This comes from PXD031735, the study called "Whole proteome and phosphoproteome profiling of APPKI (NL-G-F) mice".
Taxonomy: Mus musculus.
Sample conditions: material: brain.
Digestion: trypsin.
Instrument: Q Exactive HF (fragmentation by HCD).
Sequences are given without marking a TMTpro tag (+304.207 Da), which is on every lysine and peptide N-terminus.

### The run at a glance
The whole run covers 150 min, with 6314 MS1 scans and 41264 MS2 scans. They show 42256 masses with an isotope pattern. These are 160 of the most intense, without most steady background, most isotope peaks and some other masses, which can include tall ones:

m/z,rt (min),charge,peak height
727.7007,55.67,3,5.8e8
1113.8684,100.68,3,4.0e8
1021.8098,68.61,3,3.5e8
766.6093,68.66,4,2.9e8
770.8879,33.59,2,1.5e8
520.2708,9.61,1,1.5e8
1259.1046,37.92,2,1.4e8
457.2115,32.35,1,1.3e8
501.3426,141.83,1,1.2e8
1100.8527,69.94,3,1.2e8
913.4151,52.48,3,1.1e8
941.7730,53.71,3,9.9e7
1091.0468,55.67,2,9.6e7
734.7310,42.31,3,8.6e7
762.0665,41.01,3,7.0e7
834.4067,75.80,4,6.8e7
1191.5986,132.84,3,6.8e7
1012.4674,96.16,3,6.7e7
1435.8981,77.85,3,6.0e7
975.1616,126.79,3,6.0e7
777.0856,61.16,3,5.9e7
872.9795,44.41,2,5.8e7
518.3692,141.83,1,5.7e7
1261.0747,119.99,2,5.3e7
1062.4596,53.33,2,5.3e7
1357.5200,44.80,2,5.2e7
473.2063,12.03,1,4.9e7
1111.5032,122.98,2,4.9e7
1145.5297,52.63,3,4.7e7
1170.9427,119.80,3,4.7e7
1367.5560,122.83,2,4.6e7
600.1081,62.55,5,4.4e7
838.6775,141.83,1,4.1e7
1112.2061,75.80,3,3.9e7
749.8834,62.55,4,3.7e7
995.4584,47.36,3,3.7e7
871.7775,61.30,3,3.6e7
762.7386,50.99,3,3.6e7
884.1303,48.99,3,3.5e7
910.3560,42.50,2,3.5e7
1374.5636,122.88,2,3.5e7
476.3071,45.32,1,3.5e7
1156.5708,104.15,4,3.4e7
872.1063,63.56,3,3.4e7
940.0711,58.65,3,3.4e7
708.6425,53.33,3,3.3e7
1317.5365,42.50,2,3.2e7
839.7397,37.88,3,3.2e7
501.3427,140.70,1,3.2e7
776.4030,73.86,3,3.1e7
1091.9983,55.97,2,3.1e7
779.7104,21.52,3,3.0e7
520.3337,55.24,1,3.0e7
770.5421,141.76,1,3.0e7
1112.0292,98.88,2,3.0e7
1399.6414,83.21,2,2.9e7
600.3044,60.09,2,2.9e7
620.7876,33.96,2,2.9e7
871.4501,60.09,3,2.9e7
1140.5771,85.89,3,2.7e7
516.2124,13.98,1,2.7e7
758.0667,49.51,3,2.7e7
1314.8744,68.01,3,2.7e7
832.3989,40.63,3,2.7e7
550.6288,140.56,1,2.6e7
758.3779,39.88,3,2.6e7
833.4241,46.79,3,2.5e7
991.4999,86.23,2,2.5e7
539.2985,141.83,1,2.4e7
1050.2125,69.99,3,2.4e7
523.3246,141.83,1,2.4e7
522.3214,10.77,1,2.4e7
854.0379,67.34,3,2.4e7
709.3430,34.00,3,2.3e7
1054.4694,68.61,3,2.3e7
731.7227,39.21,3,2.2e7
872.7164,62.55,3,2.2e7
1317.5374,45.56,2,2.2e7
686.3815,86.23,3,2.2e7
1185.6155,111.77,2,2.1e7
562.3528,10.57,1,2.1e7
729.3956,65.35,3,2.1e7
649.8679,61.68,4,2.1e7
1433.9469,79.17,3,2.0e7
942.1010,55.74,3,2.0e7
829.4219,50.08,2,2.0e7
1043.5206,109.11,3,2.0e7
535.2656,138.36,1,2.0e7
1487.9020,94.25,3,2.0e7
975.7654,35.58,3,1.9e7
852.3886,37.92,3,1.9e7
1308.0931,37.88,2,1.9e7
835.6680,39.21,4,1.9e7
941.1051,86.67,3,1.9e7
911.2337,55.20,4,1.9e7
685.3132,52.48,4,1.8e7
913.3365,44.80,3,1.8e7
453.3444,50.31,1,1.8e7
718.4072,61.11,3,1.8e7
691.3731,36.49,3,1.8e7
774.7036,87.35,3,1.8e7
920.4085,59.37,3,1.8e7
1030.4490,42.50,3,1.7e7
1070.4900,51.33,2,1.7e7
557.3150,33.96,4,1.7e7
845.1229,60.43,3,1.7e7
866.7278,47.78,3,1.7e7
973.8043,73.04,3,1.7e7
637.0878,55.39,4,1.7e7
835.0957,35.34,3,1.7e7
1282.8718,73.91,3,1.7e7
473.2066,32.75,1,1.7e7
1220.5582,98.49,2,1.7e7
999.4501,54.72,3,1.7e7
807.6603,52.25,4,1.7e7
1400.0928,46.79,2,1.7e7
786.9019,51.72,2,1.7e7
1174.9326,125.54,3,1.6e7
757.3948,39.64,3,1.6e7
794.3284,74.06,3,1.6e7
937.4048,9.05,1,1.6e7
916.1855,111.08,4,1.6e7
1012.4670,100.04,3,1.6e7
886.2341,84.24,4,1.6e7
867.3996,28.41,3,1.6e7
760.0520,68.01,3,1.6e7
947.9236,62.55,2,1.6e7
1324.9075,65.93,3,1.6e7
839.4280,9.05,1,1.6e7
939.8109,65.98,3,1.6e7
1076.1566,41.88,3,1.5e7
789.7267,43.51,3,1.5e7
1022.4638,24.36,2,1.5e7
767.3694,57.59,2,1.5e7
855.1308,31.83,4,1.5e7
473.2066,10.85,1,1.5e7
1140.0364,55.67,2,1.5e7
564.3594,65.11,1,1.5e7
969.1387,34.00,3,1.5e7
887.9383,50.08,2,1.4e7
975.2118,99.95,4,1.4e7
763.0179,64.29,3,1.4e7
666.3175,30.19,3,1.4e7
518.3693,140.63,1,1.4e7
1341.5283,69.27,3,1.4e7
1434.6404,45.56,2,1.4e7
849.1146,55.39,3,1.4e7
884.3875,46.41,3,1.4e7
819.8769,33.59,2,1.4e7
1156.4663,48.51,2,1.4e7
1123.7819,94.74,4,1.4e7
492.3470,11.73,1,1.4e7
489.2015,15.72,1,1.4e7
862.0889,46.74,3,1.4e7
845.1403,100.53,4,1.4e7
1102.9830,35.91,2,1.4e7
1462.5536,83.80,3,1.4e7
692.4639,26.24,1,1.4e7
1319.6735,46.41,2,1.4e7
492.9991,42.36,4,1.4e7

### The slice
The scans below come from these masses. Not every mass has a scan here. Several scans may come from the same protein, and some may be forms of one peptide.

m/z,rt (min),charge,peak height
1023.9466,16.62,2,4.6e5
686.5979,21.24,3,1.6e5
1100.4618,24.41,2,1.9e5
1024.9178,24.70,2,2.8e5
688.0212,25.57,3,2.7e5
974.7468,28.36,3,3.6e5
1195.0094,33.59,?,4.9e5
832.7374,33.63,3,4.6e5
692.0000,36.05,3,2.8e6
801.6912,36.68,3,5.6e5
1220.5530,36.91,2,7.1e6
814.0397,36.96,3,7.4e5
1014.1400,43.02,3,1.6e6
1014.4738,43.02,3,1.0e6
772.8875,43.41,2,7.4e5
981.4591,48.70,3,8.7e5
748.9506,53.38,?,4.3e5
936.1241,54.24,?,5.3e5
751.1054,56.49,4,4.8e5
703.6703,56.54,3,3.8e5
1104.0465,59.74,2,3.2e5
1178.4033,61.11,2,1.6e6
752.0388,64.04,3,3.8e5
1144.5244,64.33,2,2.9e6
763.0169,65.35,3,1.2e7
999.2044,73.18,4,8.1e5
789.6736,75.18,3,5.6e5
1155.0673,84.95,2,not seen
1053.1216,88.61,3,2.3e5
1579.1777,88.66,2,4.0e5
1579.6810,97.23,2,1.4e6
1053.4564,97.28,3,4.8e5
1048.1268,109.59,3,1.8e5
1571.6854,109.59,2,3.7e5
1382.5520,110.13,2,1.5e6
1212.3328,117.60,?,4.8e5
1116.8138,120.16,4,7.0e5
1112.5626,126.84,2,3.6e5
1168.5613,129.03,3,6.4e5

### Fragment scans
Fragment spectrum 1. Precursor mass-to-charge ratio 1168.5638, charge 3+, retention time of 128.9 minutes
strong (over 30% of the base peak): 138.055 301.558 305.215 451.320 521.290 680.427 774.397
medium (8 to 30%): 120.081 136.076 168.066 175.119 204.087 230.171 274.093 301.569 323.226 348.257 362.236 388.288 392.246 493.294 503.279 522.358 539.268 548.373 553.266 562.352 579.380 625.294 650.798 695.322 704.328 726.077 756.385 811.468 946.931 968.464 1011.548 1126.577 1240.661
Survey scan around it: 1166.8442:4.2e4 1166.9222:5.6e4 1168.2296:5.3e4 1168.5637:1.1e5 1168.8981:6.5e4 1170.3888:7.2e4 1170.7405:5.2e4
Putative peptide: SEPSS(+79.97)PDHGSSAIEQDLAALDAEMTQK as its M+1 isotope 0.65; alternatively SEPS(+79.97)SPDHGSSAIEQDLAALDAEMTQK as its M+1 isotope 0.20
Protein: 1-phosphatidylinositol 4,5-bisphosphate phosphodiesterase beta-1 (Plcb1, Q9Z1B3)
Matched peaks (top candidate): 451.320 (y1 +K); 579.380 (y2 +Q); 680.427 (y3 +T); 811.468 (y4 +M); 1011.548 (y6 +AE); 1126.577 (y7 +D); 392.246 (b1 +S); 521.290 (b2 +E); 562.352 (y2-NH3); 503.279 (b2-H2O); 774.397 (b5-H3PO4); 493.294 (a2); 305.215 (tag ion)

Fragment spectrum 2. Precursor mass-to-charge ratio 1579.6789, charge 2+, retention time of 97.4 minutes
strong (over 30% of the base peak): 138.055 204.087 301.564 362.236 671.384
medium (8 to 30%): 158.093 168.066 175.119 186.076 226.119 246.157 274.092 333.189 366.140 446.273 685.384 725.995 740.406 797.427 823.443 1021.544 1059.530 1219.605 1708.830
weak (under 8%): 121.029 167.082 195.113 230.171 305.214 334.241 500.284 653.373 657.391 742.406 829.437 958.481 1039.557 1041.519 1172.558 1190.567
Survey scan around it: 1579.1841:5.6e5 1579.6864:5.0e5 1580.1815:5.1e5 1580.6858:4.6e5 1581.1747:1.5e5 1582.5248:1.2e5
Putative peptide: GPPEGSETMPYIDES(+79.97)PTM(+15.99)S(+79.97)PQLSAR as its M+1 isotope 0.90; alternatively GPPEGSETMPYIDESPT(+79.97)M(+15.99)S(+79.97)PQLSAR as its M+1 isotope 0.05
Protein: Active breakpoint cluster region-related protein (Abr, Q5SSL4)
Matched peaks (top candidate): 175.119 (y1 +R); 246.157 (y2 +A); 333.189 (y3 +S); 446.273 (y4 +L); 671.384 (y6 +PQ); 362.236 (b1 +G); 685.384 (b4 +PPE); 742.406 (b5 +G); 829.437 (b6 +S); 958.481 (b7 +E); 1059.530 (b8 +T); 1190.567 (b9 +M); 158.093 (y1-NH3); 653.373 (y6-H2O); 740.406 (y7-H3PO4); 1041.519 (b8-H2O); 1172.558 (b9-H2O); 334.241 (a1); 657.391 (a4); 195.113 (PP internal); 226.119 (PQ internal); 305.214 (tag ion)

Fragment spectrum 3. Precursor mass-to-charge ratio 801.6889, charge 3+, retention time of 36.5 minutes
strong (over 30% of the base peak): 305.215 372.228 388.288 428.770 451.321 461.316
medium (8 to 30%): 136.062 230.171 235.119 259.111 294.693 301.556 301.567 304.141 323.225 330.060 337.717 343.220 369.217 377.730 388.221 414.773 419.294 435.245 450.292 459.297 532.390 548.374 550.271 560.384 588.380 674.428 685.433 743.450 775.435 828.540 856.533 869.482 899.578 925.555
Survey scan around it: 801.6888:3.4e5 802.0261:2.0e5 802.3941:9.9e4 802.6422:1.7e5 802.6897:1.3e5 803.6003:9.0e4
Putative peptide: unidentified

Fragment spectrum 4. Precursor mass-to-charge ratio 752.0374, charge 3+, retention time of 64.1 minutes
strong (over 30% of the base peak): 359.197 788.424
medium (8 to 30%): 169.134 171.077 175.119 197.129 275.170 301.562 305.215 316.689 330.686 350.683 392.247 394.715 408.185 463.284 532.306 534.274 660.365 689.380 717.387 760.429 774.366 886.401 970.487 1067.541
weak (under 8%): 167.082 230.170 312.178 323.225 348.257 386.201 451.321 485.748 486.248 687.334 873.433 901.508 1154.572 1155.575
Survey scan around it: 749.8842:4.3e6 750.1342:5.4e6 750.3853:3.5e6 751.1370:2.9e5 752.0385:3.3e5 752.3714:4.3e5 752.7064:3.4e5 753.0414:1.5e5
Putative peptide: SAS(+79.97)QGALTSPPVSFNNHR 0.99
Protein: Rho GTPase-activating protein 21 (Arhgap21, Q6DFV3)
Matched peaks: 175.119 (y1 +R); 312.178 (y2 +H); 687.334 (y5 +FNN); 774.366 (y6 +S); 873.433 (y7 +V); 970.487 (y8 +P); 485.748 (y8²⁺); 1067.541 (y9 +P); 534.274 (y9²⁺); 1154.572 (y10 +S); 392.247 (b1 +S); 463.284 (b2 +A); 886.401 (b6); 532.306 (b3-H3PO4); 660.365 (b4-H3PO4); 717.387 (b5-H3PO4); 788.424 (b6-H3PO4); 901.508 (b7-H3PO4); 169.134 (PV-CO internal); 197.129 (PV internal); 305.215 (tag ion); 486.248 (y8²⁺+i); 1155.575 (y10+i)

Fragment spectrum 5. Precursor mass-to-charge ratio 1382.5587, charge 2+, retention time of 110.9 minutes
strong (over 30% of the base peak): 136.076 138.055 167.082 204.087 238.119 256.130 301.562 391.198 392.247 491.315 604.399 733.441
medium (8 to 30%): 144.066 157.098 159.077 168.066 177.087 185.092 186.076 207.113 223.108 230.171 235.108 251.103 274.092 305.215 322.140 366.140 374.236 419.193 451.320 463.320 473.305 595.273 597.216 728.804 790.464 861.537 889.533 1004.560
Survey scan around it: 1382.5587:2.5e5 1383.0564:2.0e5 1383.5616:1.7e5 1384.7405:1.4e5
Putative peptide: SVIEGVDEDS(+79.97)DLS(+79.97)DDEPSAYSA 0.80; alternatively SVIEGVDEDS(+79.97)DLSDDEPS(+79.97)AYSA 0.05
Protein: Lysosomal cobalamin transport escort protein LMBD1 (Lmbrd1, Q8K0B2)
Matched peaks (top candidate): 177.087 (y2 +SA); 595.273 (y6); 392.247 (b1 +S); 491.315 (b2 +V); 604.399 (b3 +I); 733.441 (b4 +E); 790.464 (b5 +G); 889.533 (b6 +V); 1004.560 (b7 +D); 159.077 (y2-H2O); 322.140 (y3-H2O); 473.305 (b2-H2O); 463.320 (a2); 861.537 (a6); 238.119 (PSA-H2O internal); 256.130 (PSA internal); 419.193 (PSAY internal); 136.076 (Y immonium); 305.215 (tag ion)

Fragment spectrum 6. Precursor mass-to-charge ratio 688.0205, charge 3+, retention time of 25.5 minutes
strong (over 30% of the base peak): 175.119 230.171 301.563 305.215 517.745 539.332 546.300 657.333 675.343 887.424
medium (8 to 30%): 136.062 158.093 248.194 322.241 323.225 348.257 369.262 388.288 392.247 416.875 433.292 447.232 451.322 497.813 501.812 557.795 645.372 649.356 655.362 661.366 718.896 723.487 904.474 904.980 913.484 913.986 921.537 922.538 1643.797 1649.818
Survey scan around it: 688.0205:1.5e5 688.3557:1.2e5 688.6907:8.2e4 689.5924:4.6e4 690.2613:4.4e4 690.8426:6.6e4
Putative peptide: KQET(+79.97)PDEVGSQR 0.99
Protein: Protein kinase C epsilon type (Prkce, P16054)
Matched peaks: 175.119 (y1 +R); 447.232 (y4 +GSQ); 546.300 (y5 +V); 675.343 (y6 +E); 887.424 (y8 +PD); 369.262 (b1²⁺ +K); 433.292 (b2²⁺ +Q); 497.813 (b3²⁺ +E); 158.093 (y1-NH3); 657.333 (y6-H2O); 539.332 (b4-H3PO4²⁺); 645.372 (b6-H3PO4²⁺); 655.362 (p-H3PO4³⁺); 305.215 (tag ion)

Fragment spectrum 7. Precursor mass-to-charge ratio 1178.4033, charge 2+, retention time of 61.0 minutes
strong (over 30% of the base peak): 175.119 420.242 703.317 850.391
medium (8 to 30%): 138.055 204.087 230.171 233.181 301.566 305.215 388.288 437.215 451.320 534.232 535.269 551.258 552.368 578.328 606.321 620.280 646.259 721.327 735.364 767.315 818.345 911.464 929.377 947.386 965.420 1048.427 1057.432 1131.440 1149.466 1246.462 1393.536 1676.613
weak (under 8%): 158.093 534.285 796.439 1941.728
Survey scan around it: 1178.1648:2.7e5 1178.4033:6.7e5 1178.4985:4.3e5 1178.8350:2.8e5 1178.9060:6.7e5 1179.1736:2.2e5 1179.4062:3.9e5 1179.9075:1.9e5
Putative peptide: DWEDDS(+79.97)DEDM(+15.99)S(+79.97)NFDR 0.99
Protein: Prostaglandin E synthase 3 (Ptges3, Q9R0Q7)
Matched peaks: 175.119 (y1 +R); 437.215 (y3 +FD); 551.258 (y4 +N); 420.242 (b1 +D); 606.321 (b2 +W); 735.364 (b3 +E); 850.391 (b4 +D); 965.420 (b5 +D); 158.093 (y1-NH3); 534.232 (y4-NH3); 620.280 (y5-H3PO4); 767.315 (y6-H3PO4); 1149.466 (b7-H3PO4); 1393.536 (b9-H3PO4); 578.328 (a2); 305.215 (tag ion)

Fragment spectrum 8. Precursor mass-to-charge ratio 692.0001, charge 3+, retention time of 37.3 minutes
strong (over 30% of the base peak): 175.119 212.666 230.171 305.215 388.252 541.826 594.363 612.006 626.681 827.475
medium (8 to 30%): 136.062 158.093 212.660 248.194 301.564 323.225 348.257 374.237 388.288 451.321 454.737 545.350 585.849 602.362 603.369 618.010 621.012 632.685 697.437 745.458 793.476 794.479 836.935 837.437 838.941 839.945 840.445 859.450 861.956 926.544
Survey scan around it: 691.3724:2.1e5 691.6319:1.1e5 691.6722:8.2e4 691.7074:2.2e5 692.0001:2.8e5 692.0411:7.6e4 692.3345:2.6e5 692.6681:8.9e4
Putative peptide: S(+79.97)TS(+79.97)HDRVPQSVQIR 0.45; alternatively S(+79.97)T(+79.97)SHDRVPQSVQIR 0.35; alternatively ST(+79.97)S(+79.97)HDRVPQSVQIR 0.05
Protein: Rho GTPase-activating protein 21 (Arhgap21, Q6DFV3)
Matched peaks (top candidate): 175.119 (y1 +R); 602.362 (y5); 827.475 (y7 +PQ); 926.544 (y8 +V); 541.826 (y9²⁺ +R); 158.093 (y1-NH3); 305.215 (tag ion)

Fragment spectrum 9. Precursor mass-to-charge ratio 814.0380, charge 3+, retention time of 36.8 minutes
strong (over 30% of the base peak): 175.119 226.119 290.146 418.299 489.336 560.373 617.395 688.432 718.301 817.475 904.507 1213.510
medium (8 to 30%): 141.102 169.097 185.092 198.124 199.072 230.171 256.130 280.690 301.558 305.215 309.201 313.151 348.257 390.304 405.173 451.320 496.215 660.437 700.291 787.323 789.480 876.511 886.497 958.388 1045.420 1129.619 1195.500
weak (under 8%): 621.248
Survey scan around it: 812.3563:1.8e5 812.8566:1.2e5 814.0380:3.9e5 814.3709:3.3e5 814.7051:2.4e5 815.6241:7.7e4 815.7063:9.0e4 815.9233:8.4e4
Putative peptide: LAAGAESPQPASGNS(+79.97)PSEDDR 0.99
Protein: Protein kinase C epsilon type (Prkce, P16054)
Matched peaks: 175.119 (y1 +R); 290.146 (y2 +D); 405.173 (y3 +D); 621.248 (y5 +SE); 718.301 (y6 +P); 418.299 (b1 +L); 489.336 (b2 +A); 560.373 (b3 +A); 617.395 (b4 +G); 688.432 (b5 +A); 817.475 (b6 +E); 904.507 (b7 +S); 1129.619 (b9 +PQ); 700.291 (y6-H2O); 787.323 (y7-H3PO4); 958.388 (y9-H3PO4); 1045.420 (y10-H3PO4); 1213.510 (y12-H3PO4); 886.497 (b7-H2O); 390.304 (a1); 660.437 (a5); 789.480 (a6); 876.511 (a7); 141.102 (PA-CO internal); 169.097 (PA internal); 185.092 (SP internal); 198.124 (PQ-CO internal); 226.119 (PQ internal); 256.130 (PAS internal); 313.151 (SPQ internal); 305.215 (tag ion)

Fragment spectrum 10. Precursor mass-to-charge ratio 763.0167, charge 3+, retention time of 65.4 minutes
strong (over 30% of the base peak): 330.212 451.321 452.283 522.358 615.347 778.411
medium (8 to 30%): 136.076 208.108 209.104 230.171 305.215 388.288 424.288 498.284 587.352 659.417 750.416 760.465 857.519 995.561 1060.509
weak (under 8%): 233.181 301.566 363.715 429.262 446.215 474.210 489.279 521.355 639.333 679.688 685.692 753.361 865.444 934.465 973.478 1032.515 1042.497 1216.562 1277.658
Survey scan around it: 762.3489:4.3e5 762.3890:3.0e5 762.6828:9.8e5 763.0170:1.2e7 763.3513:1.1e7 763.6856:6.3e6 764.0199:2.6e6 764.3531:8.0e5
Putative peptide: FYYSS(+79.97)GSSS(+79.97)PTHAK 0.25; alternatively FYYSSGS(+79.97)SS(+79.97)PTHAK 0.20; alternatively FYYSSGSS(+79.97)S(+79.97)PTHAK 0.20; alternatively FYYSS(+79.97)GS(+79.97)SSPTHAK 0.15
Protein: Claudin-11 (Cldn11, Q60771), if the peptide is right
Matched peaks (top candidate): 451.321 (y1 +K); 522.358 (y2 +A); 659.417 (y3 +H); 330.212 (y3²⁺); 760.465 (y4 +T); 857.519 (y5 +P); 429.262 (y5²⁺); 452.283 (b1 +F); 615.347 (b2 +Y); 778.411 (b3 +Y); 865.444 (b4 +S); 934.465 (b5-H3PO4); 424.288 (a1); 587.352 (a2); 750.416 (a3); 209.104 (HA internal); 136.076 (Y immonium); 305.215 (tag ion)

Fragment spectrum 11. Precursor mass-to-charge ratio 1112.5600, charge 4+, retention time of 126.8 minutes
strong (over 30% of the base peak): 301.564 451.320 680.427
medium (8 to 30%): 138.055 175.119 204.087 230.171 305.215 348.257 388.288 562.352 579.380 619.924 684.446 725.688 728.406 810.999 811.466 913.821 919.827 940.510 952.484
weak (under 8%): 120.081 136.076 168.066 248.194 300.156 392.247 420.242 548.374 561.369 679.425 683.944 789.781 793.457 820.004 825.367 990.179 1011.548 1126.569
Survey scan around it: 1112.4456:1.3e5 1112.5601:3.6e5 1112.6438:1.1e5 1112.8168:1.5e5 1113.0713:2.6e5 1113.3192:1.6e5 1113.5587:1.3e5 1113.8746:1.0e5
Putative peptide: KKS(+79.97)EPSSPDHGS(+79.97)SAIEQDLAALDAEMTQK 0.30; alternatively KKS(+79.97)EPSSPDHGSS(+79.97)AIEQDLAALDAEMTQK 0.30; alternatively KKS(+79.97)EPSS(+79.97)PDHGSSAIEQDLAALDAEMTQK 0.20
Protein: 1-phosphatidylinositol 4,5-bisphosphate phosphodiesterase beta-1 (Plcb1, Q9Z1B3), if the peptide is right
Matched peaks (top candidate): 451.320 (y1 +K); 579.380 (y2 +Q); 680.427 (y3 +T); 811.466 (y4 +M); 940.510 (y5 +E); 1011.548 (y6 +A); 1126.569 (y7 +D); 561.369 (y2-H2O); 562.352 (y2-NH3); 793.457 (y4-H2O); 619.924 (b3-H3PO4²⁺); 684.446 (b4-H3PO4²⁺); 820.004 (b7-H3PO4²⁺); 300.156 (DLA internal); 305.215 (tag ion)

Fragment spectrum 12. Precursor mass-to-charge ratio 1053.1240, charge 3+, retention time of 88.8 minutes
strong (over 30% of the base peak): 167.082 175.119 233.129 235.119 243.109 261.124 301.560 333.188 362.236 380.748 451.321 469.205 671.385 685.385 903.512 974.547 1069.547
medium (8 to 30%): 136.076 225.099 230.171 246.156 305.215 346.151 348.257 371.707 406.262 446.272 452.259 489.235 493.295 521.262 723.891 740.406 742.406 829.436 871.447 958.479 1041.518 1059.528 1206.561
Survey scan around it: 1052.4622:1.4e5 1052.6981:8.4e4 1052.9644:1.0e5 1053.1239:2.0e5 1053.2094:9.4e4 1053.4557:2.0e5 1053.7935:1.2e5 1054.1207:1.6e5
Putative peptide: GPPEGSETM(+15.99)PYIDES(+79.97)PTMS(+79.97)PQLSAR 0.90; alternatively GPPEGSETM(+15.99)PY(+79.97)IDESPTMS(+79.97)PQLSAR 0.10
Protein: Active breakpoint cluster region-related protein (Abr, Q5SSL4)
Matched peaks (top candidate): 175.119 (y1 +R); 246.156 (y2 +A); 333.188 (y3 +S); 446.272 (y4 +L); 671.385 (y6 +PQ); 362.236 (b1 +G); 685.385 (b4 +PPE); 742.406 (b5 +G); 829.436 (b6 +S); 958.479 (b7 +E); 1059.528 (b8 +T); 1206.561 (b9 +M(+15.99)); 740.406 (y7-H3PO4); 871.447 (y8-H3PO4); 1069.547 (y10-H3PO4); 1041.518 (b8-H2O); 233.129 (PY-CO internal); 261.124 (PY internal); 489.235 (PYID internal); 136.076 (Y immonium); 305.215 (tag ion)

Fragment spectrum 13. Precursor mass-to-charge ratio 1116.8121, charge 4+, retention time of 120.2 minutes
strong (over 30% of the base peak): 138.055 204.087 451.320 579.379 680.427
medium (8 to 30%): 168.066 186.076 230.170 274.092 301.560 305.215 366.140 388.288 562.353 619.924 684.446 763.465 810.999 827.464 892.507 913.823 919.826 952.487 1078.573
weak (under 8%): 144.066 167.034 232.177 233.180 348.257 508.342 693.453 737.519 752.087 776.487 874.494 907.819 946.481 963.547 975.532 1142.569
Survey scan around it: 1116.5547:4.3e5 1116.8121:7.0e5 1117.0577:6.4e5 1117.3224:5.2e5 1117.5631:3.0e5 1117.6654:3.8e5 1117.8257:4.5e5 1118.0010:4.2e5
Putative peptide: KKS(+79.97)EPSS(+79.97)PDHGSSAIEQDLAALDAEM(+15.99)TQK as its M+1 isotope 0.50; alternatively KKS(+79.97)EPSSPDHGS(+79.97)SAIEQDLAALDAEM(+15.99)TQK as its M+1 isotope 0.15; alternatively KKS(+79.97)EPSSPDHGSS(+79.97)AIEQDLAALDAEM(+15.99)TQK as its M+1 isotope 0.15; alternatively KKSEPS(+79.97)S(+79.97)PDHGSSAIEQDLAALDAEM(+15.99)TQK as its M+1 isotope 0.05
Protein: 1-phosphatidylinositol 4,5-bisphosphate phosphodiesterase beta-1 (Plcb1, Q9Z1B3), if the peptide is right
Matched peaks (top candidate): 451.320 (y1 +K); 579.379 (y2 +Q); 680.427 (y3 +T); 827.464 (y4 +M(+15.99)); 1142.569 (y7 +DAE); 737.519 (b1 +K); 562.353 (y2-NH3); 763.465 (y4-CH4SO); 892.507 (y5-CH4SO); 963.547 (y6-CH4SO); 1078.573 (y7-CH4SO); 619.924 (b3-H3PO4²⁺); 684.446 (b4-H3PO4²⁺); 776.487 (b6-H3PO4²⁺); 305.215 (tag ion)

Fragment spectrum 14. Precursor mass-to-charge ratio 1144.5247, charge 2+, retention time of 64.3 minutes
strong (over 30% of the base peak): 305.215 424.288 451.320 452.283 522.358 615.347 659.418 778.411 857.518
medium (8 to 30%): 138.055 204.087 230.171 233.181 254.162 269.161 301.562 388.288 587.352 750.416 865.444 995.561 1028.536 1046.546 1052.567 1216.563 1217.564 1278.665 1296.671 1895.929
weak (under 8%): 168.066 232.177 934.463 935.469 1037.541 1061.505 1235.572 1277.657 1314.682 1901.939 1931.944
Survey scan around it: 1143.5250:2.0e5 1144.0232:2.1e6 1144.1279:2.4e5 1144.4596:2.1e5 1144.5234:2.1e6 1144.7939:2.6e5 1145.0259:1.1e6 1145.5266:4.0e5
Putative peptide: FYYSS(+79.97)GSSS(+79.97)PTHAK as its M+1 isotope 0.45; alternatively FYYSSGS(+79.97)SS(+79.97)PTHAK as its M+1 isotope 0.15; alternatively FYYSSGSS(+79.97)S(+79.97)PTHAK as its M+1 isotope 0.15; alternatively FYYSS(+79.97)GS(+79.97)SSPTHAK as its M+1 isotope 0.10
Protein: Claudin-11 (Cldn11, Q60771)
Matched peaks (top candidate): 451.320 (y1 +K); 522.358 (y2 +A); 659.418 (y3 +H); 857.518 (y5 +PT); 452.283 (b1 +F); 615.347 (b2 +Y); 778.411 (b3 +Y); 865.444 (b4 +S); 934.463 (b5-H3PO4); 424.288 (a1); 587.352 (a2); 750.416 (a3); 305.215 (tag ion); 935.469 (b5-H3PO4+i)

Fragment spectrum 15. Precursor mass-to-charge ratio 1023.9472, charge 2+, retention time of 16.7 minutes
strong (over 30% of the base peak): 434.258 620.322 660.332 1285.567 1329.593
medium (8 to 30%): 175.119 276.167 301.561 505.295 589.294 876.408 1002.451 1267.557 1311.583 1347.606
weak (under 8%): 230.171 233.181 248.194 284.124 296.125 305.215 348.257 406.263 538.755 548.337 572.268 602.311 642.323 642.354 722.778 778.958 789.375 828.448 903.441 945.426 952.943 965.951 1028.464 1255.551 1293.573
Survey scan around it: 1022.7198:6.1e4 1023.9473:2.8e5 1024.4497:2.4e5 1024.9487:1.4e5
Putative peptide: EADPGETS(+79.97)SEAPSETR 0.90; alternatively EADPGET(+79.97)SSEAPSETR 0.05
Protein: 1-phosphatidylinositol 4,5-bisphosphate phosphodiesterase beta-1 (Plcb1, Q9Z1B3)
Matched peaks (top candidate): 175.119 (y1 +R); 276.167 (y2 +T); 589.294 (y5 +PSE); 660.332 (y6 +A); 789.375 (y7 +E); 876.408 (y8 +S); 434.258 (b1 +E); 505.295 (b2 +A); 620.322 (b3 +D); 903.441 (b6 +PGE); 572.268 (y5-NH3); 642.323 (y6-H2O); 945.426 (y9-H3PO4); 1329.593 (y13-H3PO4); 602.311 (b3-H2O); 406.263 (a1); 284.124 (ADP internal); 305.215 (tag ion)

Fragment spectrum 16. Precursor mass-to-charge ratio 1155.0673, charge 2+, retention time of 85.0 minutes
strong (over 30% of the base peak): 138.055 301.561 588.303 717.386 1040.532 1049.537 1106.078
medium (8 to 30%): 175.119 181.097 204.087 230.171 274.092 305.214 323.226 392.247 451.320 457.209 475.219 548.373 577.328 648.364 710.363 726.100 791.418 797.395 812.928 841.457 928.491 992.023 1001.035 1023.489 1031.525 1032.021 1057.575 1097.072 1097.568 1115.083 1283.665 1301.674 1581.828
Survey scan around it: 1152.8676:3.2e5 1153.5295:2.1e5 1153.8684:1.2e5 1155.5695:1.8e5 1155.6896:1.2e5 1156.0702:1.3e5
Putative peptide: SGQAS(+79.97)PSRPESPRPPFDL 0.85; alternatively SGQASPS(+79.97)RPESPRPPFDL 0.10
Protein: Isoform 4 of Dynamin-1 (Dnm1, P39053-4) (or a close relative)
Matched peaks (top candidate): 588.303 (y5); 841.457 (y7 +PR); 928.491 (y8 +S); 392.247 (b1 +S); 577.328 (b3 +GQ); 648.364 (b4 +A); 717.386 (b5-H3PO4); 1057.575 (b8-H3PO4); 1283.665 (b10-H3PO4); 1023.489 (b16-NH3²⁺); 1040.532 (b17-H3PO4²⁺); 1106.078 (p-H3PO4²⁺); 457.209 (PPFD internal); 710.363 (PRPPFD internal); 305.214 (tag ion)

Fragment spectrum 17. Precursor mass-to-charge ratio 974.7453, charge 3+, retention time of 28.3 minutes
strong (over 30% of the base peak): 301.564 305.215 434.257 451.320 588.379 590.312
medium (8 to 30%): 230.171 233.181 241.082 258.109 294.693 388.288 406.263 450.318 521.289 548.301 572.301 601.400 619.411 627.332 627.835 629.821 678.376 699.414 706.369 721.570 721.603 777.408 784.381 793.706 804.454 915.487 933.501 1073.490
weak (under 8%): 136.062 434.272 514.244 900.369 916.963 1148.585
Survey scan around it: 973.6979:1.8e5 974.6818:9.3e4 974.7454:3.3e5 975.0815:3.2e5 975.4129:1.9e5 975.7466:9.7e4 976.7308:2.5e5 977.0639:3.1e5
Putative peptide: ESS(+79.97)PDGS(+79.97)YTEEQSQESEHK 0.45; alternatively ESS(+79.97)PDGSYT(+79.97)EEQSQESEHK 0.20; alternatively ESS(+79.97)PDGSY(+79.97)TEEQSQESEHK 0.20; alternatively ESS(+79.97)PDGSYTEEQS(+79.97)QESEHK 0.15
Protein: Isoform 3 of Formin-binding protein 1 (Fnbp1, Q80TY0-3)
Matched peaks (top candidate): 451.320 (y1 +K); 588.379 (y2 +H); 294.693 (y2²⁺); 804.454 (y4 +SE); 933.501 (y5 +E); 1148.585 (y7 +SQ); 434.257 (b1 +E); 521.289 (b2 +S); 900.369 (b5 +S(+79.97)PD); 699.414 (y3-H2O); 915.487 (y5-H2O); 629.821 (y8-H2O²⁺); 590.312 (b3-H3PO4); 406.263 (a1); 258.109 (EQ internal); 305.215 (tag ion)

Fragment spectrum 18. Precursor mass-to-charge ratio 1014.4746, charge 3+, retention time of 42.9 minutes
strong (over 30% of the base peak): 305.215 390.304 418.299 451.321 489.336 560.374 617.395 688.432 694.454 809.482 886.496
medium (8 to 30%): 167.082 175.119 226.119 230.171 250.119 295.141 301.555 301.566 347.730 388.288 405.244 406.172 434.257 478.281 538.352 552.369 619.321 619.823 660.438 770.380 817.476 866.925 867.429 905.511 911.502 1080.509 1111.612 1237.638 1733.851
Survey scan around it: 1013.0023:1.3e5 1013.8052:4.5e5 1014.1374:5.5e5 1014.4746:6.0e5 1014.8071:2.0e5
Putative peptide: LAAGAES(+79.97)PQPASGNS(+79.97)PSEDDRSK as its M+2 isotope 0.80; alternatively LAAGAES(+79.97)PQPAS(+79.97)GNSPSEDDRSK as its M+2 isotope 0.20
Protein: Protein kinase C epsilon type (Prkce, P16054)
Matched peaks (top candidate): 451.321 (y1 +K); 538.352 (y2 +S); 694.454 (y3 +R); 347.730 (y3²⁺); 809.482 (y4 +D); 405.244 (y4²⁺); 1237.638 (y8); 619.321 (y8²⁺); 418.299 (b1 +L); 489.336 (b2 +A); 560.374 (b3 +A); 617.395 (b4 +G); 688.432 (b5 +A); 817.476 (b6 +E); 866.925 (y14-H3PO4²⁺); 886.496 (b7-H3PO4); 1111.612 (b9-H3PO4); 390.304 (a1); 660.438 (a5); 226.119 (PQ internal); 305.215 (tag ion); 619.823 (y8²⁺+i); 867.429 (y14-H3PO4²⁺+i)

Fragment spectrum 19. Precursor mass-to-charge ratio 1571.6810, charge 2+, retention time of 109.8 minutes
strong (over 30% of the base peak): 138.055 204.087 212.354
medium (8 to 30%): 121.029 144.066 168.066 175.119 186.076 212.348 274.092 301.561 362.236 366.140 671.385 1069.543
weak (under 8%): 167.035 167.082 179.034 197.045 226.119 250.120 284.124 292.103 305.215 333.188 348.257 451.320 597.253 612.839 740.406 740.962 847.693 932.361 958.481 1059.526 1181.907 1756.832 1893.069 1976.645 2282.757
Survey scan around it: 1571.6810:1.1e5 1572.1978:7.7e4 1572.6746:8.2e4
Putative peptide: GPPEGSETMPYIDES(+79.97)PTMS(+79.97)PQLSAR as its M+1 isotope 0.75; alternatively GPPEGSETMPY(+79.97)IDESPTMS(+79.97)PQLSAR as its M+1 isotope 0.10
Protein: Active breakpoint cluster region-related protein (Abr, Q5SSL4)
Matched peaks (top candidate): 175.119 (y1 +R); 333.188 (y3 +SA); 671.385 (y6 +PQL); 362.236 (b1 +G); 958.481 (b7); 1059.526 (b8 +T); 740.406 (y7-H3PO4); 1069.543 (y10-H3PO4); 305.215 (tag ion)

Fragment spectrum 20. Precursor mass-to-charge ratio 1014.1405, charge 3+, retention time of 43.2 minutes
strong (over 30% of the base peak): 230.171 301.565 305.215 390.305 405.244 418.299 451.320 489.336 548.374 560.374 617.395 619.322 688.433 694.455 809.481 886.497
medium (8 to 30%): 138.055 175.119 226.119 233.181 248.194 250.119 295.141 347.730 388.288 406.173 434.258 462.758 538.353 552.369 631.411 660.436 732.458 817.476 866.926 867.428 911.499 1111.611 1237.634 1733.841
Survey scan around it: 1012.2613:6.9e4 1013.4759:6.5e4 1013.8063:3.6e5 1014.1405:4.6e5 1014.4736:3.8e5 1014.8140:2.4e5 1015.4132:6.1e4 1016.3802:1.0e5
Putative peptide: LAAGAES(+79.97)PQPASGNS(+79.97)PSEDDRSK as its M+1 isotope 0.80; alternatively LAAGAES(+79.97)PQPAS(+79.97)GNSPSEDDRSK as its M+1 isotope 0.20
Protein: Protein kinase C epsilon type (Prkce, P16054)
Matched peaks (top candidate): 451.320 (y1 +K); 538.353 (y2 +S); 694.455 (y3 +R); 347.730 (y3²⁺); 809.481 (y4 +D); 405.244 (y4²⁺); 462.758 (y5²⁺ +D); 1237.634 (y8 +PSE); 619.322 (y8²⁺); 418.299 (b1 +L); 489.336 (b2 +A); 560.374 (b3 +A); 617.395 (b4 +G); 688.433 (b5 +A); 817.476 (b6 +E); 866.926 (y14-H3PO4²⁺); 886.497 (b7-H3PO4); 1111.611 (b9-H3PO4); 390.305 (a1); 660.436 (a5); 226.119 (PQ internal); 305.215 (tag ion); 867.428 (y14-H3PO4²⁺+i)

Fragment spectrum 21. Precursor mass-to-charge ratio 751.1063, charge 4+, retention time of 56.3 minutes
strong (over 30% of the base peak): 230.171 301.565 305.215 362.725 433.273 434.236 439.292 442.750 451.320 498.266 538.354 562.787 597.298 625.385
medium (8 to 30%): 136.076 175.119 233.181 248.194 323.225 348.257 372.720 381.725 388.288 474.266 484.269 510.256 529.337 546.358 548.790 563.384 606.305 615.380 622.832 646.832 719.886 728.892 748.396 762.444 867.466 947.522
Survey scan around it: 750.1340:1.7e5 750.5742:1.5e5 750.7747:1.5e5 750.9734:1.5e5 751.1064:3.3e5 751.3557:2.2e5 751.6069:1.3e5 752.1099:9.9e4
Putative peptide: QLS(+79.97)HDQESVGPPS(+79.97)LDGQHSSK 0.98
Protein: Rho GTPase-activating protein 21 (Arhgap21, Q6DFV3)
Matched peaks: 451.320 (y1 +K); 538.354 (y2 +S); 625.385 (y3 +S); 762.444 (y4 +H); 381.725 (y4²⁺); 947.522 (y6 +GQ); 474.266 (y6²⁺); 433.273 (b1 +Q); 546.358 (b2 +L); 372.720 (y4-H2O²⁺); 622.832 (y9-H3PO4²⁺); 719.886 (y11-H3PO4²⁺); 748.396 (y12-H3PO4²⁺); 615.380 (b3-H3PO4); 867.466 (b5-H3PO4); 434.236 (b5-H3PO4²⁺); 498.266 (b6-H3PO4²⁺); 562.787 (b7-H3PO4²⁺); 606.305 (b8-H3PO4²⁺); 305.215 (tag ion)

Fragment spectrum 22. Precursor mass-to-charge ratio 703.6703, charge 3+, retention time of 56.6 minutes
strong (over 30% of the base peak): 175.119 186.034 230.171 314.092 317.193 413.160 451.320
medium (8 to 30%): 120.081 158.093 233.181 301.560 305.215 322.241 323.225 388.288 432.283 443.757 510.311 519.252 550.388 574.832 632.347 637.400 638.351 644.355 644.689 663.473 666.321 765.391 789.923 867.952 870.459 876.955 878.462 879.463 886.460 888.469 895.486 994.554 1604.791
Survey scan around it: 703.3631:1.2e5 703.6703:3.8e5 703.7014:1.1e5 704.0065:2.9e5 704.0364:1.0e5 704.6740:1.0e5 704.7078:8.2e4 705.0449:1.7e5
Putative peptide: KGS(+79.97)SS(+79.97)EVFSDAAR 0.50; alternatively KGS(+79.97)S(+79.97)SEVFSDAAR 0.45
Protein: Rho GTPase-activating protein 21 (Arhgap21, Q6DFV3)
Matched peaks (top candidate): 175.119 (y1 +R); 317.193 (y3 +AA); 519.252 (y5 +SD); 666.321 (y6 +F); 765.391 (y7 +V); 158.093 (y1-NH3); 432.283 (b3-H3PO4²⁺); 120.081 (F immonium); 305.215 (tag ion)

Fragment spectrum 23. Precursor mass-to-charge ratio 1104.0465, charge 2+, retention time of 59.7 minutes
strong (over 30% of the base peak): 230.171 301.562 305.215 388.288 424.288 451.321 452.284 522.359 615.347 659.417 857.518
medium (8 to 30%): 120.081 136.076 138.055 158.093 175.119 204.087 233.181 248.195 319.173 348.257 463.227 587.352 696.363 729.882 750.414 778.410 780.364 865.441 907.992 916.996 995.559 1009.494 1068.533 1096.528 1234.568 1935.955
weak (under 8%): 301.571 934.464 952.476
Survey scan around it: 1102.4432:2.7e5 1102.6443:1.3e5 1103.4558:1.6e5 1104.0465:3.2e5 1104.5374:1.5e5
Putative peptide: FYYSSGSSS(+79.97)PTHAK 0.75; alternatively FYYSSGSS(+79.97)SPTHAK 0.10
Protein: Claudin-11 (Cldn11, Q60771)
Matched peaks (top candidate): 451.321 (y1 +K); 522.359 (y2 +A); 659.417 (y3 +H); 857.518 (y5 +PT); 452.284 (b1 +F); 615.347 (b2 +Y); 778.410 (b3 +Y); 865.441 (b4 +S); 952.476 (b5 +S); 1009.494 (b6 +G); 1096.528 (b7 +S); 934.464 (b5-H2O); 424.288 (a1); 587.352 (a2); 750.414 (a3); 1068.533 (a7); 120.081 (F immonium); 136.076 (Y immonium); 305.215 (tag ion)

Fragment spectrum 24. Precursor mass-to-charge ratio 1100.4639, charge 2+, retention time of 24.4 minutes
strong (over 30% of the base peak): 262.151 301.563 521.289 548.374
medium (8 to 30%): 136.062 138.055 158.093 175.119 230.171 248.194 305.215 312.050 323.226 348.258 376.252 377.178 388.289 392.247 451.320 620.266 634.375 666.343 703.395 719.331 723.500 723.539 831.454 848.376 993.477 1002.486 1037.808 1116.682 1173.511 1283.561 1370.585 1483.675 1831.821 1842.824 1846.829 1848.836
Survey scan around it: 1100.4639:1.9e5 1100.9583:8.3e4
Putative peptide: SELS(+79.97)QS(+79.97)QQEVNEDSR 0.99
Protein: Mutated in colorectal cancers (Mcc, E9PWI3)
Matched peaks: 175.119 (y1 +R); 262.151 (y2 +S); 377.178 (y3 +D); 620.266 (y5 +NE); 719.331 (y6 +V); 848.376 (y7 +E); 392.247 (b1 +S); 521.289 (b2 +E); 634.375 (b3 +L); 158.093 (y1-NH3); 1173.511 (y10-H3PO4); 703.395 (b4-H3PO4); 831.454 (b5-H3PO4); 305.215 (tag ion)

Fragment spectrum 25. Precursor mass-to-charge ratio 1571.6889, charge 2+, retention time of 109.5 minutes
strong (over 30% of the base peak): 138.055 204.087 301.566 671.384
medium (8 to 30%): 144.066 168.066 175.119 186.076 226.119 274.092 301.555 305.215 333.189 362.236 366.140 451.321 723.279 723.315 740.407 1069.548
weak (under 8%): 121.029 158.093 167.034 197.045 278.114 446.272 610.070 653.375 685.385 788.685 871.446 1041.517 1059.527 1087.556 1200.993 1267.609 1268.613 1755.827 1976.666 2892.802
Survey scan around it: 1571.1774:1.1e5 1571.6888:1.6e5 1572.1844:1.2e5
Putative peptide: GPPEGSETMPYIDES(+79.97)PTMS(+79.97)PQLSAR as its M+1 isotope 0.75; alternatively GPPEGSETMPY(+79.97)IDESPTMS(+79.97)PQLSAR as its M+1 isotope 0.10
Protein: Active breakpoint cluster region-related protein (Abr, Q5SSL4)
Matched peaks (top candidate): 175.119 (y1 +R); 333.189 (y3 +SA); 446.272 (y4 +L); 671.384 (y6 +PQ); 362.236 (b1 +G); 685.385 (b4 +PPE); 1059.527 (b8); 158.093 (y1-NH3); 653.375 (y6-H2O); 740.407 (y7-H3PO4); 871.446 (y8-H3PO4); 1069.548 (y10-H3PO4); 723.279 (y12-H2O²⁺); 1041.517 (b8-H2O); 305.215 (tag ion)

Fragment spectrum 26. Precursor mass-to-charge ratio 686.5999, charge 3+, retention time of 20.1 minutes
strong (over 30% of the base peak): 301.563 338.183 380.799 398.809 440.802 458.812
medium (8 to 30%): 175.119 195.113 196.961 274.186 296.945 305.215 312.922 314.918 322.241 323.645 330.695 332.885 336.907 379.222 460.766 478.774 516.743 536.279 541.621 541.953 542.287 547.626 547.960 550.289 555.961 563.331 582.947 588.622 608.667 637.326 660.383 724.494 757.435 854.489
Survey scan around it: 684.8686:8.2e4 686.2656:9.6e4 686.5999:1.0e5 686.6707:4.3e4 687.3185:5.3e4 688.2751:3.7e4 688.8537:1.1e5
Putative peptide: none found

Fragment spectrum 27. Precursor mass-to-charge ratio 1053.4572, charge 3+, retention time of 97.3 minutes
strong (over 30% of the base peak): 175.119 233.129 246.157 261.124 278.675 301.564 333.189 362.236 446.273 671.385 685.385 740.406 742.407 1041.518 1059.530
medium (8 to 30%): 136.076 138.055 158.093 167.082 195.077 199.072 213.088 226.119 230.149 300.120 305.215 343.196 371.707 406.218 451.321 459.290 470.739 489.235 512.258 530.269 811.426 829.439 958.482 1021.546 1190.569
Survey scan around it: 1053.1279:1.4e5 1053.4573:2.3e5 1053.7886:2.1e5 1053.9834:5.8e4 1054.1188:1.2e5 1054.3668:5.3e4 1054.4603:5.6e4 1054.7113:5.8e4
Putative peptide: GPPEGSETMPYIDES(+79.97)PTM(+15.99)S(+79.97)PQLSAR as its M+1 isotope 0.75; alternatively GPPEGSETMPYIDESPT(+79.97)M(+15.99)S(+79.97)PQLSAR as its M+1 isotope 0.10; alternatively GPPEGSETMPY(+79.97)IDESPTM(+15.99)S(+79.97)PQLSAR as its M+1 isotope 0.10
Protein: Active breakpoint cluster region-related protein (Abr, Q5SSL4)
Matched peaks (top candidate): 175.119 (y1 +R); 246.157 (y2 +A); 333.189 (y3 +S); 446.273 (y4 +L); 671.385 (y6 +PQ); 362.236 (b1 +G); 459.290 (b2 +P); 685.385 (b4 +PE); 742.407 (b5 +G); 829.439 (b6 +S); 958.482 (b7 +E); 1059.530 (b8 +T); 1190.569 (b9 +M); 158.093 (y1-NH3); 740.406 (y7-H3PO4); 811.426 (b6-H2O); 1041.518 (b8-H2O); 226.119 (PQ internal); 233.129 (PY-CO internal); 261.124 (PY internal); 489.235 (PYID internal); 136.076 (Y immonium); 305.215 (tag ion)

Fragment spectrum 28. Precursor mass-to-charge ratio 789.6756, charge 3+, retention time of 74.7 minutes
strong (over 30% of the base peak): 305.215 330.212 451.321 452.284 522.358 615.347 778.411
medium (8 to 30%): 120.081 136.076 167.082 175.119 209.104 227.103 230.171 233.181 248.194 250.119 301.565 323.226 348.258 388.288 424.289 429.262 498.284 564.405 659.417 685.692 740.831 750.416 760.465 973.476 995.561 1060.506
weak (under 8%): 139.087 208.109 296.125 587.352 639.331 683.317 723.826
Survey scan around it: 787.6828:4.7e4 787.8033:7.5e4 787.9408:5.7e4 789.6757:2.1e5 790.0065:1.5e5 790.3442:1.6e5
Putative peptide: FYYSS(+79.97)GSS(+79.97)S(+79.97)PTHAK 0.15; alternatively FYYSS(+79.97)GS(+79.97)SS(+79.97)PTHAK 0.15; alternatively FYYS(+79.97)S(+79.97)GSSS(+79.97)PTHAK 0.10; alternatively FYYSSGS(+79.97)S(+79.97)S(+79.97)PTHAK 0.10
Protein: Claudin-11 (Cldn11, Q60771), if the peptide is right
Matched peaks (top candidate): 451.321 (y1 +K); 522.358 (y2 +A); 659.417 (y3 +H); 330.212 (y3²⁺); 760.465 (y4 +T); 429.262 (y5²⁺ +P); 452.284 (b1 +F); 615.347 (b2 +Y); 778.411 (b3 +Y); 424.289 (a1); 587.352 (a2); 750.416 (a3); 209.104 (HA internal); 120.081 (F immonium); 136.076 (Y immonium); 305.215 (tag ion)

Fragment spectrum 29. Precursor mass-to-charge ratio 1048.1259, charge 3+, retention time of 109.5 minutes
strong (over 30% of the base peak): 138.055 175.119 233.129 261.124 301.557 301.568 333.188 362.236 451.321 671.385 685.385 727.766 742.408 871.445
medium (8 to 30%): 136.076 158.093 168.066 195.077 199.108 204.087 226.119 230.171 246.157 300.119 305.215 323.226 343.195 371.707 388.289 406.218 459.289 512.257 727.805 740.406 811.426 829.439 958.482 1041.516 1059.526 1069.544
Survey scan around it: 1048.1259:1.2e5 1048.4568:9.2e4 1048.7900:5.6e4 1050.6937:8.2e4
Putative peptide: GPPEGSETMPYIDES(+79.97)PTMS(+79.97)PQLSAR as its M+1 isotope 0.85; alternatively GPPEGSETMPY(+79.97)IDESPTMS(+79.97)PQLSAR as its M+1 isotope 0.10
Protein: Active breakpoint cluster region-related protein (Abr, Q5SSL4)
Matched peaks (top candidate): 175.119 (y1 +R); 246.157 (y2 +A); 333.188 (y3 +S); 671.385 (y6 +PQL); 362.236 (b1 +G); 459.289 (b2 +P); 685.385 (b4 +PE); 742.408 (b5 +G); 829.439 (b6 +S); 958.482 (b7 +E); 1059.526 (b8 +T); 158.093 (y1-NH3); 740.406 (y7-H3PO4); 871.445 (y8-H3PO4); 1069.544 (y10-H3PO4); 811.426 (b6-H2O); 1041.516 (b8-H2O); 199.108 (PT internal); 226.119 (PQ internal); 233.129 (PY-CO internal); 261.124 (PY internal); 136.076 (Y immonium); 305.215 (tag ion)

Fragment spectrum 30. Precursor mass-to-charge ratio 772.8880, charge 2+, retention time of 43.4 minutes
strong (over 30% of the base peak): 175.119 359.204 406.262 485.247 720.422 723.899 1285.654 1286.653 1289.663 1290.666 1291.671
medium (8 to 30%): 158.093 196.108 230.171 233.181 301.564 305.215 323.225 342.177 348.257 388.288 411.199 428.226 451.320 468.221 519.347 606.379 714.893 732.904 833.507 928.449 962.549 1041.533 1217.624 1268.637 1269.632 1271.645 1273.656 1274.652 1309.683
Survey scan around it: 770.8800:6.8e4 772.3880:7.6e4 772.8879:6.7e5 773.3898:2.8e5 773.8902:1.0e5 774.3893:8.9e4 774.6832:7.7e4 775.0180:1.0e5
Putative peptide: TISNLEGS(+79.97)PSR 0.99
Protein: ERC protein 2 (Erc2, Q6PH08)
Matched peaks: 175.119 (y1 +R); 359.204 (y3 +PS); 406.262 (b1 +T); 519.347 (b2 +I); 606.379 (b3 +S); 720.422 (b4 +N); 833.507 (b5 +L); 962.549 (b6 +E); 158.093 (y1-NH3); 342.177 (y3-NH3); 428.226 (y4-H3PO4); 485.247 (y5-H3PO4); 928.449 (y9-H3PO4); 1041.533 (y10-H3PO4); 723.899 (p-H3PO4²⁺); 305.215 (tag ion)

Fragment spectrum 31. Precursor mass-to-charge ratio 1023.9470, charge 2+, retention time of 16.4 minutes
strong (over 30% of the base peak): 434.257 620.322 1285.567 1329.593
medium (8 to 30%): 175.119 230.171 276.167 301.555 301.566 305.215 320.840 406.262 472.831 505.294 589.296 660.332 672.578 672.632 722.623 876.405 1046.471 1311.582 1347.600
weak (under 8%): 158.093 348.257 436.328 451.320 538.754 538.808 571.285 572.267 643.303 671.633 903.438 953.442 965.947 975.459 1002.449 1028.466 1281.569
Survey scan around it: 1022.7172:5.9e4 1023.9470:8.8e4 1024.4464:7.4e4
The same precursor as scan 15 and at about the same time. Recurring here: that scan's b2, b3, b6, y1, y2, y5, y6 and y8.
Putative peptide: EADPGETS(+79.97)SEAPSETR 0.60; alternatively EADPGET(+79.97)SSEAPSETR 0.35
Protein: 1-phosphatidylinositol 4,5-bisphosphate phosphodiesterase beta-1 (Plcb1, Q9Z1B3)
Matched peaks (top candidate): 175.119 (y1 +R); 276.167 (y2 +T); 589.296 (y5 +PSE); 660.332 (y6 +A); 876.405 (y8 +SE); 434.257 (b1 +E); 505.294 (b2 +A); 620.322 (b3 +D); 903.438 (b6 +PGE); 158.093 (y1-NH3); 571.285 (y5-H2O); 572.267 (y5-NH3); 643.303 (y6-NH3); 1046.471 (y10-H3PO4); 1329.593 (y13-H3PO4); 406.262 (a1); 305.215 (tag ion)

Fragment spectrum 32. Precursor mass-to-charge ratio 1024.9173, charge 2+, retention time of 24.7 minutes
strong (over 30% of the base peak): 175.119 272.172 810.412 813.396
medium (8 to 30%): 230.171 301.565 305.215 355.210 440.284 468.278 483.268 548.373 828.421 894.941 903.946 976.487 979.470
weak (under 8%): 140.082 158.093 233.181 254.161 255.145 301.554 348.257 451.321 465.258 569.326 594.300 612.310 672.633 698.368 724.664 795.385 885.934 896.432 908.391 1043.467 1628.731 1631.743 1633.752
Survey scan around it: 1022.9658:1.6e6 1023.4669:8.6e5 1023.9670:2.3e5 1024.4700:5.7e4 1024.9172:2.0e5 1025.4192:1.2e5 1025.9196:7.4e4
Putative peptide: YTEDM(+15.99)T(+79.97)PTEQT(+79.97)PR 0.99
Protein: Prickle-like protein 2 (Prickle2, Q80Y24)
Matched peaks: 175.119 (y1 +R); 272.172 (y2 +P); 908.391 (y7); 468.278 (b1 +Y); 569.326 (b2 +T); 698.368 (b3 +E); 813.396 (b4 +D); 158.093 (y1-NH3); 254.161 (y2-H2O); 255.145 (y2-NH3); 355.210 (y3-H3PO4); 483.268 (y4-H3PO4); 612.310 (y5-H3PO4); 810.412 (y7-H3PO4); 795.385 (b4-H2O); 896.432 (b5-CH4SO); 1043.467 (b6-H3PO4); 440.284 (a1); 305.215 (tag ion)

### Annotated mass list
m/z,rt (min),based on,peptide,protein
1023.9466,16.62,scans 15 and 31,EADPGETS(+79.97)SEAPSETR (site uncertain),Plcb1
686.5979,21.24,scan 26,unlabelled,-
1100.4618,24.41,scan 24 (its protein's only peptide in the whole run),SELS(+79.97)QS(+79.97)QQEVNEDSR,Mcc (rests on one peptide)
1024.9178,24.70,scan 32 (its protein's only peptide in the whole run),YTEDM(+15.99)T(+79.97)PTEQT(+79.97)PR,Prickle2 (rests on one peptide)
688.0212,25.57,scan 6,KQET(+79.97)PDEVGSQR,Prkce
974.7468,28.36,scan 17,ESS(+79.97)PDGS(+79.97)YTEEQSQESEHK (site uncertain),Fnbp1
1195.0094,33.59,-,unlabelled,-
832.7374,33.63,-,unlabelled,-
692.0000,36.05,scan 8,S(+79.97)TS(+79.97)HDRVPQSVQIR (site uncertain),Arhgap21
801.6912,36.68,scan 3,unlabelled,-
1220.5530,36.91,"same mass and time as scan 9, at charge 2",LAAGAESPQPASGNS(+79.97)PSEDDR,Prkce
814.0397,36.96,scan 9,LAAGAESPQPASGNS(+79.97)PSEDDR,Prkce
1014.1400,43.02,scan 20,LAAGAES(+79.97)PQPASGNS(+79.97)PSEDDRSK as its M+1 isotope (site uncertain),Prkce
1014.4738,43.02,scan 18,LAAGAES(+79.97)PQPASGNS(+79.97)PSEDDRSK as its M+2 isotope (site uncertain),Prkce
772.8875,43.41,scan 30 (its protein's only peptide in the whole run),TISNLEGS(+79.97)PSR,Erc2 (rests on one peptide)
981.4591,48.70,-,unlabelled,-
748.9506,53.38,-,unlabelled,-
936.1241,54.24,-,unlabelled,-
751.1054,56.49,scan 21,QLS(+79.97)HDQESVGPPS(+79.97)LDGQHSSK,Arhgap21
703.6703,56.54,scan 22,KGS(+79.97)SS(+79.97)EVFSDAAR (site uncertain),Arhgap21
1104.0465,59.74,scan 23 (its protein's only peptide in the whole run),FYYSSGSSS(+79.97)PTHAK (site uncertain),Cldn11 (rests on one peptide)
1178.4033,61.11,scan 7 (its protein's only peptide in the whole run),DWEDDS(+79.97)DEDM(+15.99)S(+79.97)NFDR,Ptges3 (rests on one peptide)
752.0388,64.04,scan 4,SAS(+79.97)QGALTSPPVSFNNHR,Arhgap21
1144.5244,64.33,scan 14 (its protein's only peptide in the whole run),FYYSS(+79.97)GSSS(+79.97)PTHAK as its M+1 isotope (site uncertain),Cldn11 (rests on one peptide)
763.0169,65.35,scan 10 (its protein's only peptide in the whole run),FYYSS(+79.97)GSSS(+79.97)PTHAK (only a guess),"Cldn11, if the peptide is right (rests on one peptide)"
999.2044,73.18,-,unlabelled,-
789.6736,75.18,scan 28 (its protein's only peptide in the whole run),FYYSS(+79.97)GSS(+79.97)S(+79.97)PTHAK (only a guess),"Cldn11, if the peptide is right (rests on one peptide)"
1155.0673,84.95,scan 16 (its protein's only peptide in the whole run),SGQAS(+79.97)PSRPESPRPPFDL (site uncertain),Dnm1 (or a close relative) (rests on one peptide)
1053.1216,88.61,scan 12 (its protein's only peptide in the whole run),GPPEGSETM(+15.99)PYIDES(+79.97)PTMS(+79.97)PQLSAR (site uncertain),Abr (rests on one peptide)
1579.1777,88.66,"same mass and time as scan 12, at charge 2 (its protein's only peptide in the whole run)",GPPEGSETM(+15.99)PYIDES(+79.97)PTMS(+79.97)PQLSAR (site uncertain),Abr (rests on one peptide)
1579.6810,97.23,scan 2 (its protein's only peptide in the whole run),GPPEGSETMPYIDES(+79.97)PTM(+15.99)S(+79.97)PQLSAR as its M+1 isotope (site uncertain),Abr (rests on one peptide)
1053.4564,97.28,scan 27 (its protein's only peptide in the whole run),GPPEGSETMPYIDES(+79.97)PTM(+15.99)S(+79.97)PQLSAR as its M+1 isotope (site uncertain),Abr (rests on one peptide)
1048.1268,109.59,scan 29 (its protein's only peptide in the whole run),GPPEGSETMPYIDES(+79.97)PTMS(+79.97)PQLSAR as its M+1 isotope (site uncertain),Abr (rests on one peptide)
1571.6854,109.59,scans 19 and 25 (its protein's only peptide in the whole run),GPPEGSETMPYIDES(+79.97)PTMS(+79.97)PQLSAR as its M+1 isotope (site uncertain),Abr (rests on one peptide)
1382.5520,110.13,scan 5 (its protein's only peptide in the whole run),SVIEGVDEDS(+79.97)DLS(+79.97)DDEPSAYSA (site uncertain),Lmbrd1 (rests on one peptide)
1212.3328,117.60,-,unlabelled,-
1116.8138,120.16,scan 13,KKS(+79.97)EPSS(+79.97)PDHGSSAIEQDLAALDAEM(+15.99)TQK as its M+1 isotope (only a guess),"Plcb1, if the peptide is right"
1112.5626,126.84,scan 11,KKS(+79.97)EPSSPDHGS(+79.97)SAIEQDLAALDAEMTQK (only a guess),"Plcb1, if the peptide is right"
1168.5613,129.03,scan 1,SEPSS(+79.97)PDHGSSAIEQDLAALDAEMTQK as its M+1 isotope (site uncertain),Plcb1

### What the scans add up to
- Scans 1, 15 and 31: 2 peptides of 1-phosphatidylinositol 4,5-bisphosphate phosphodiesterase beta-1 (Plcb1, Q9Z1B3). These scans cover residues 841-856 and 978-1004 of its 1216 residues. Scans 11 and 13 may belong here too.
- Scans 4, 8, 21 and 22: 4 peptides of Rho GTPase-activating protein 21 (Arhgap21, Q6DFV3). These scans cover residues 436-449, 470-487, 849-869 and 916-928 of its 1945 residues.
- Scans 6, 9, 18 and 20: 3 peptides of Protein kinase C epsilon type (Prkce, P16054). These scans cover residues 225-236 and 323-345 of its 737 residues.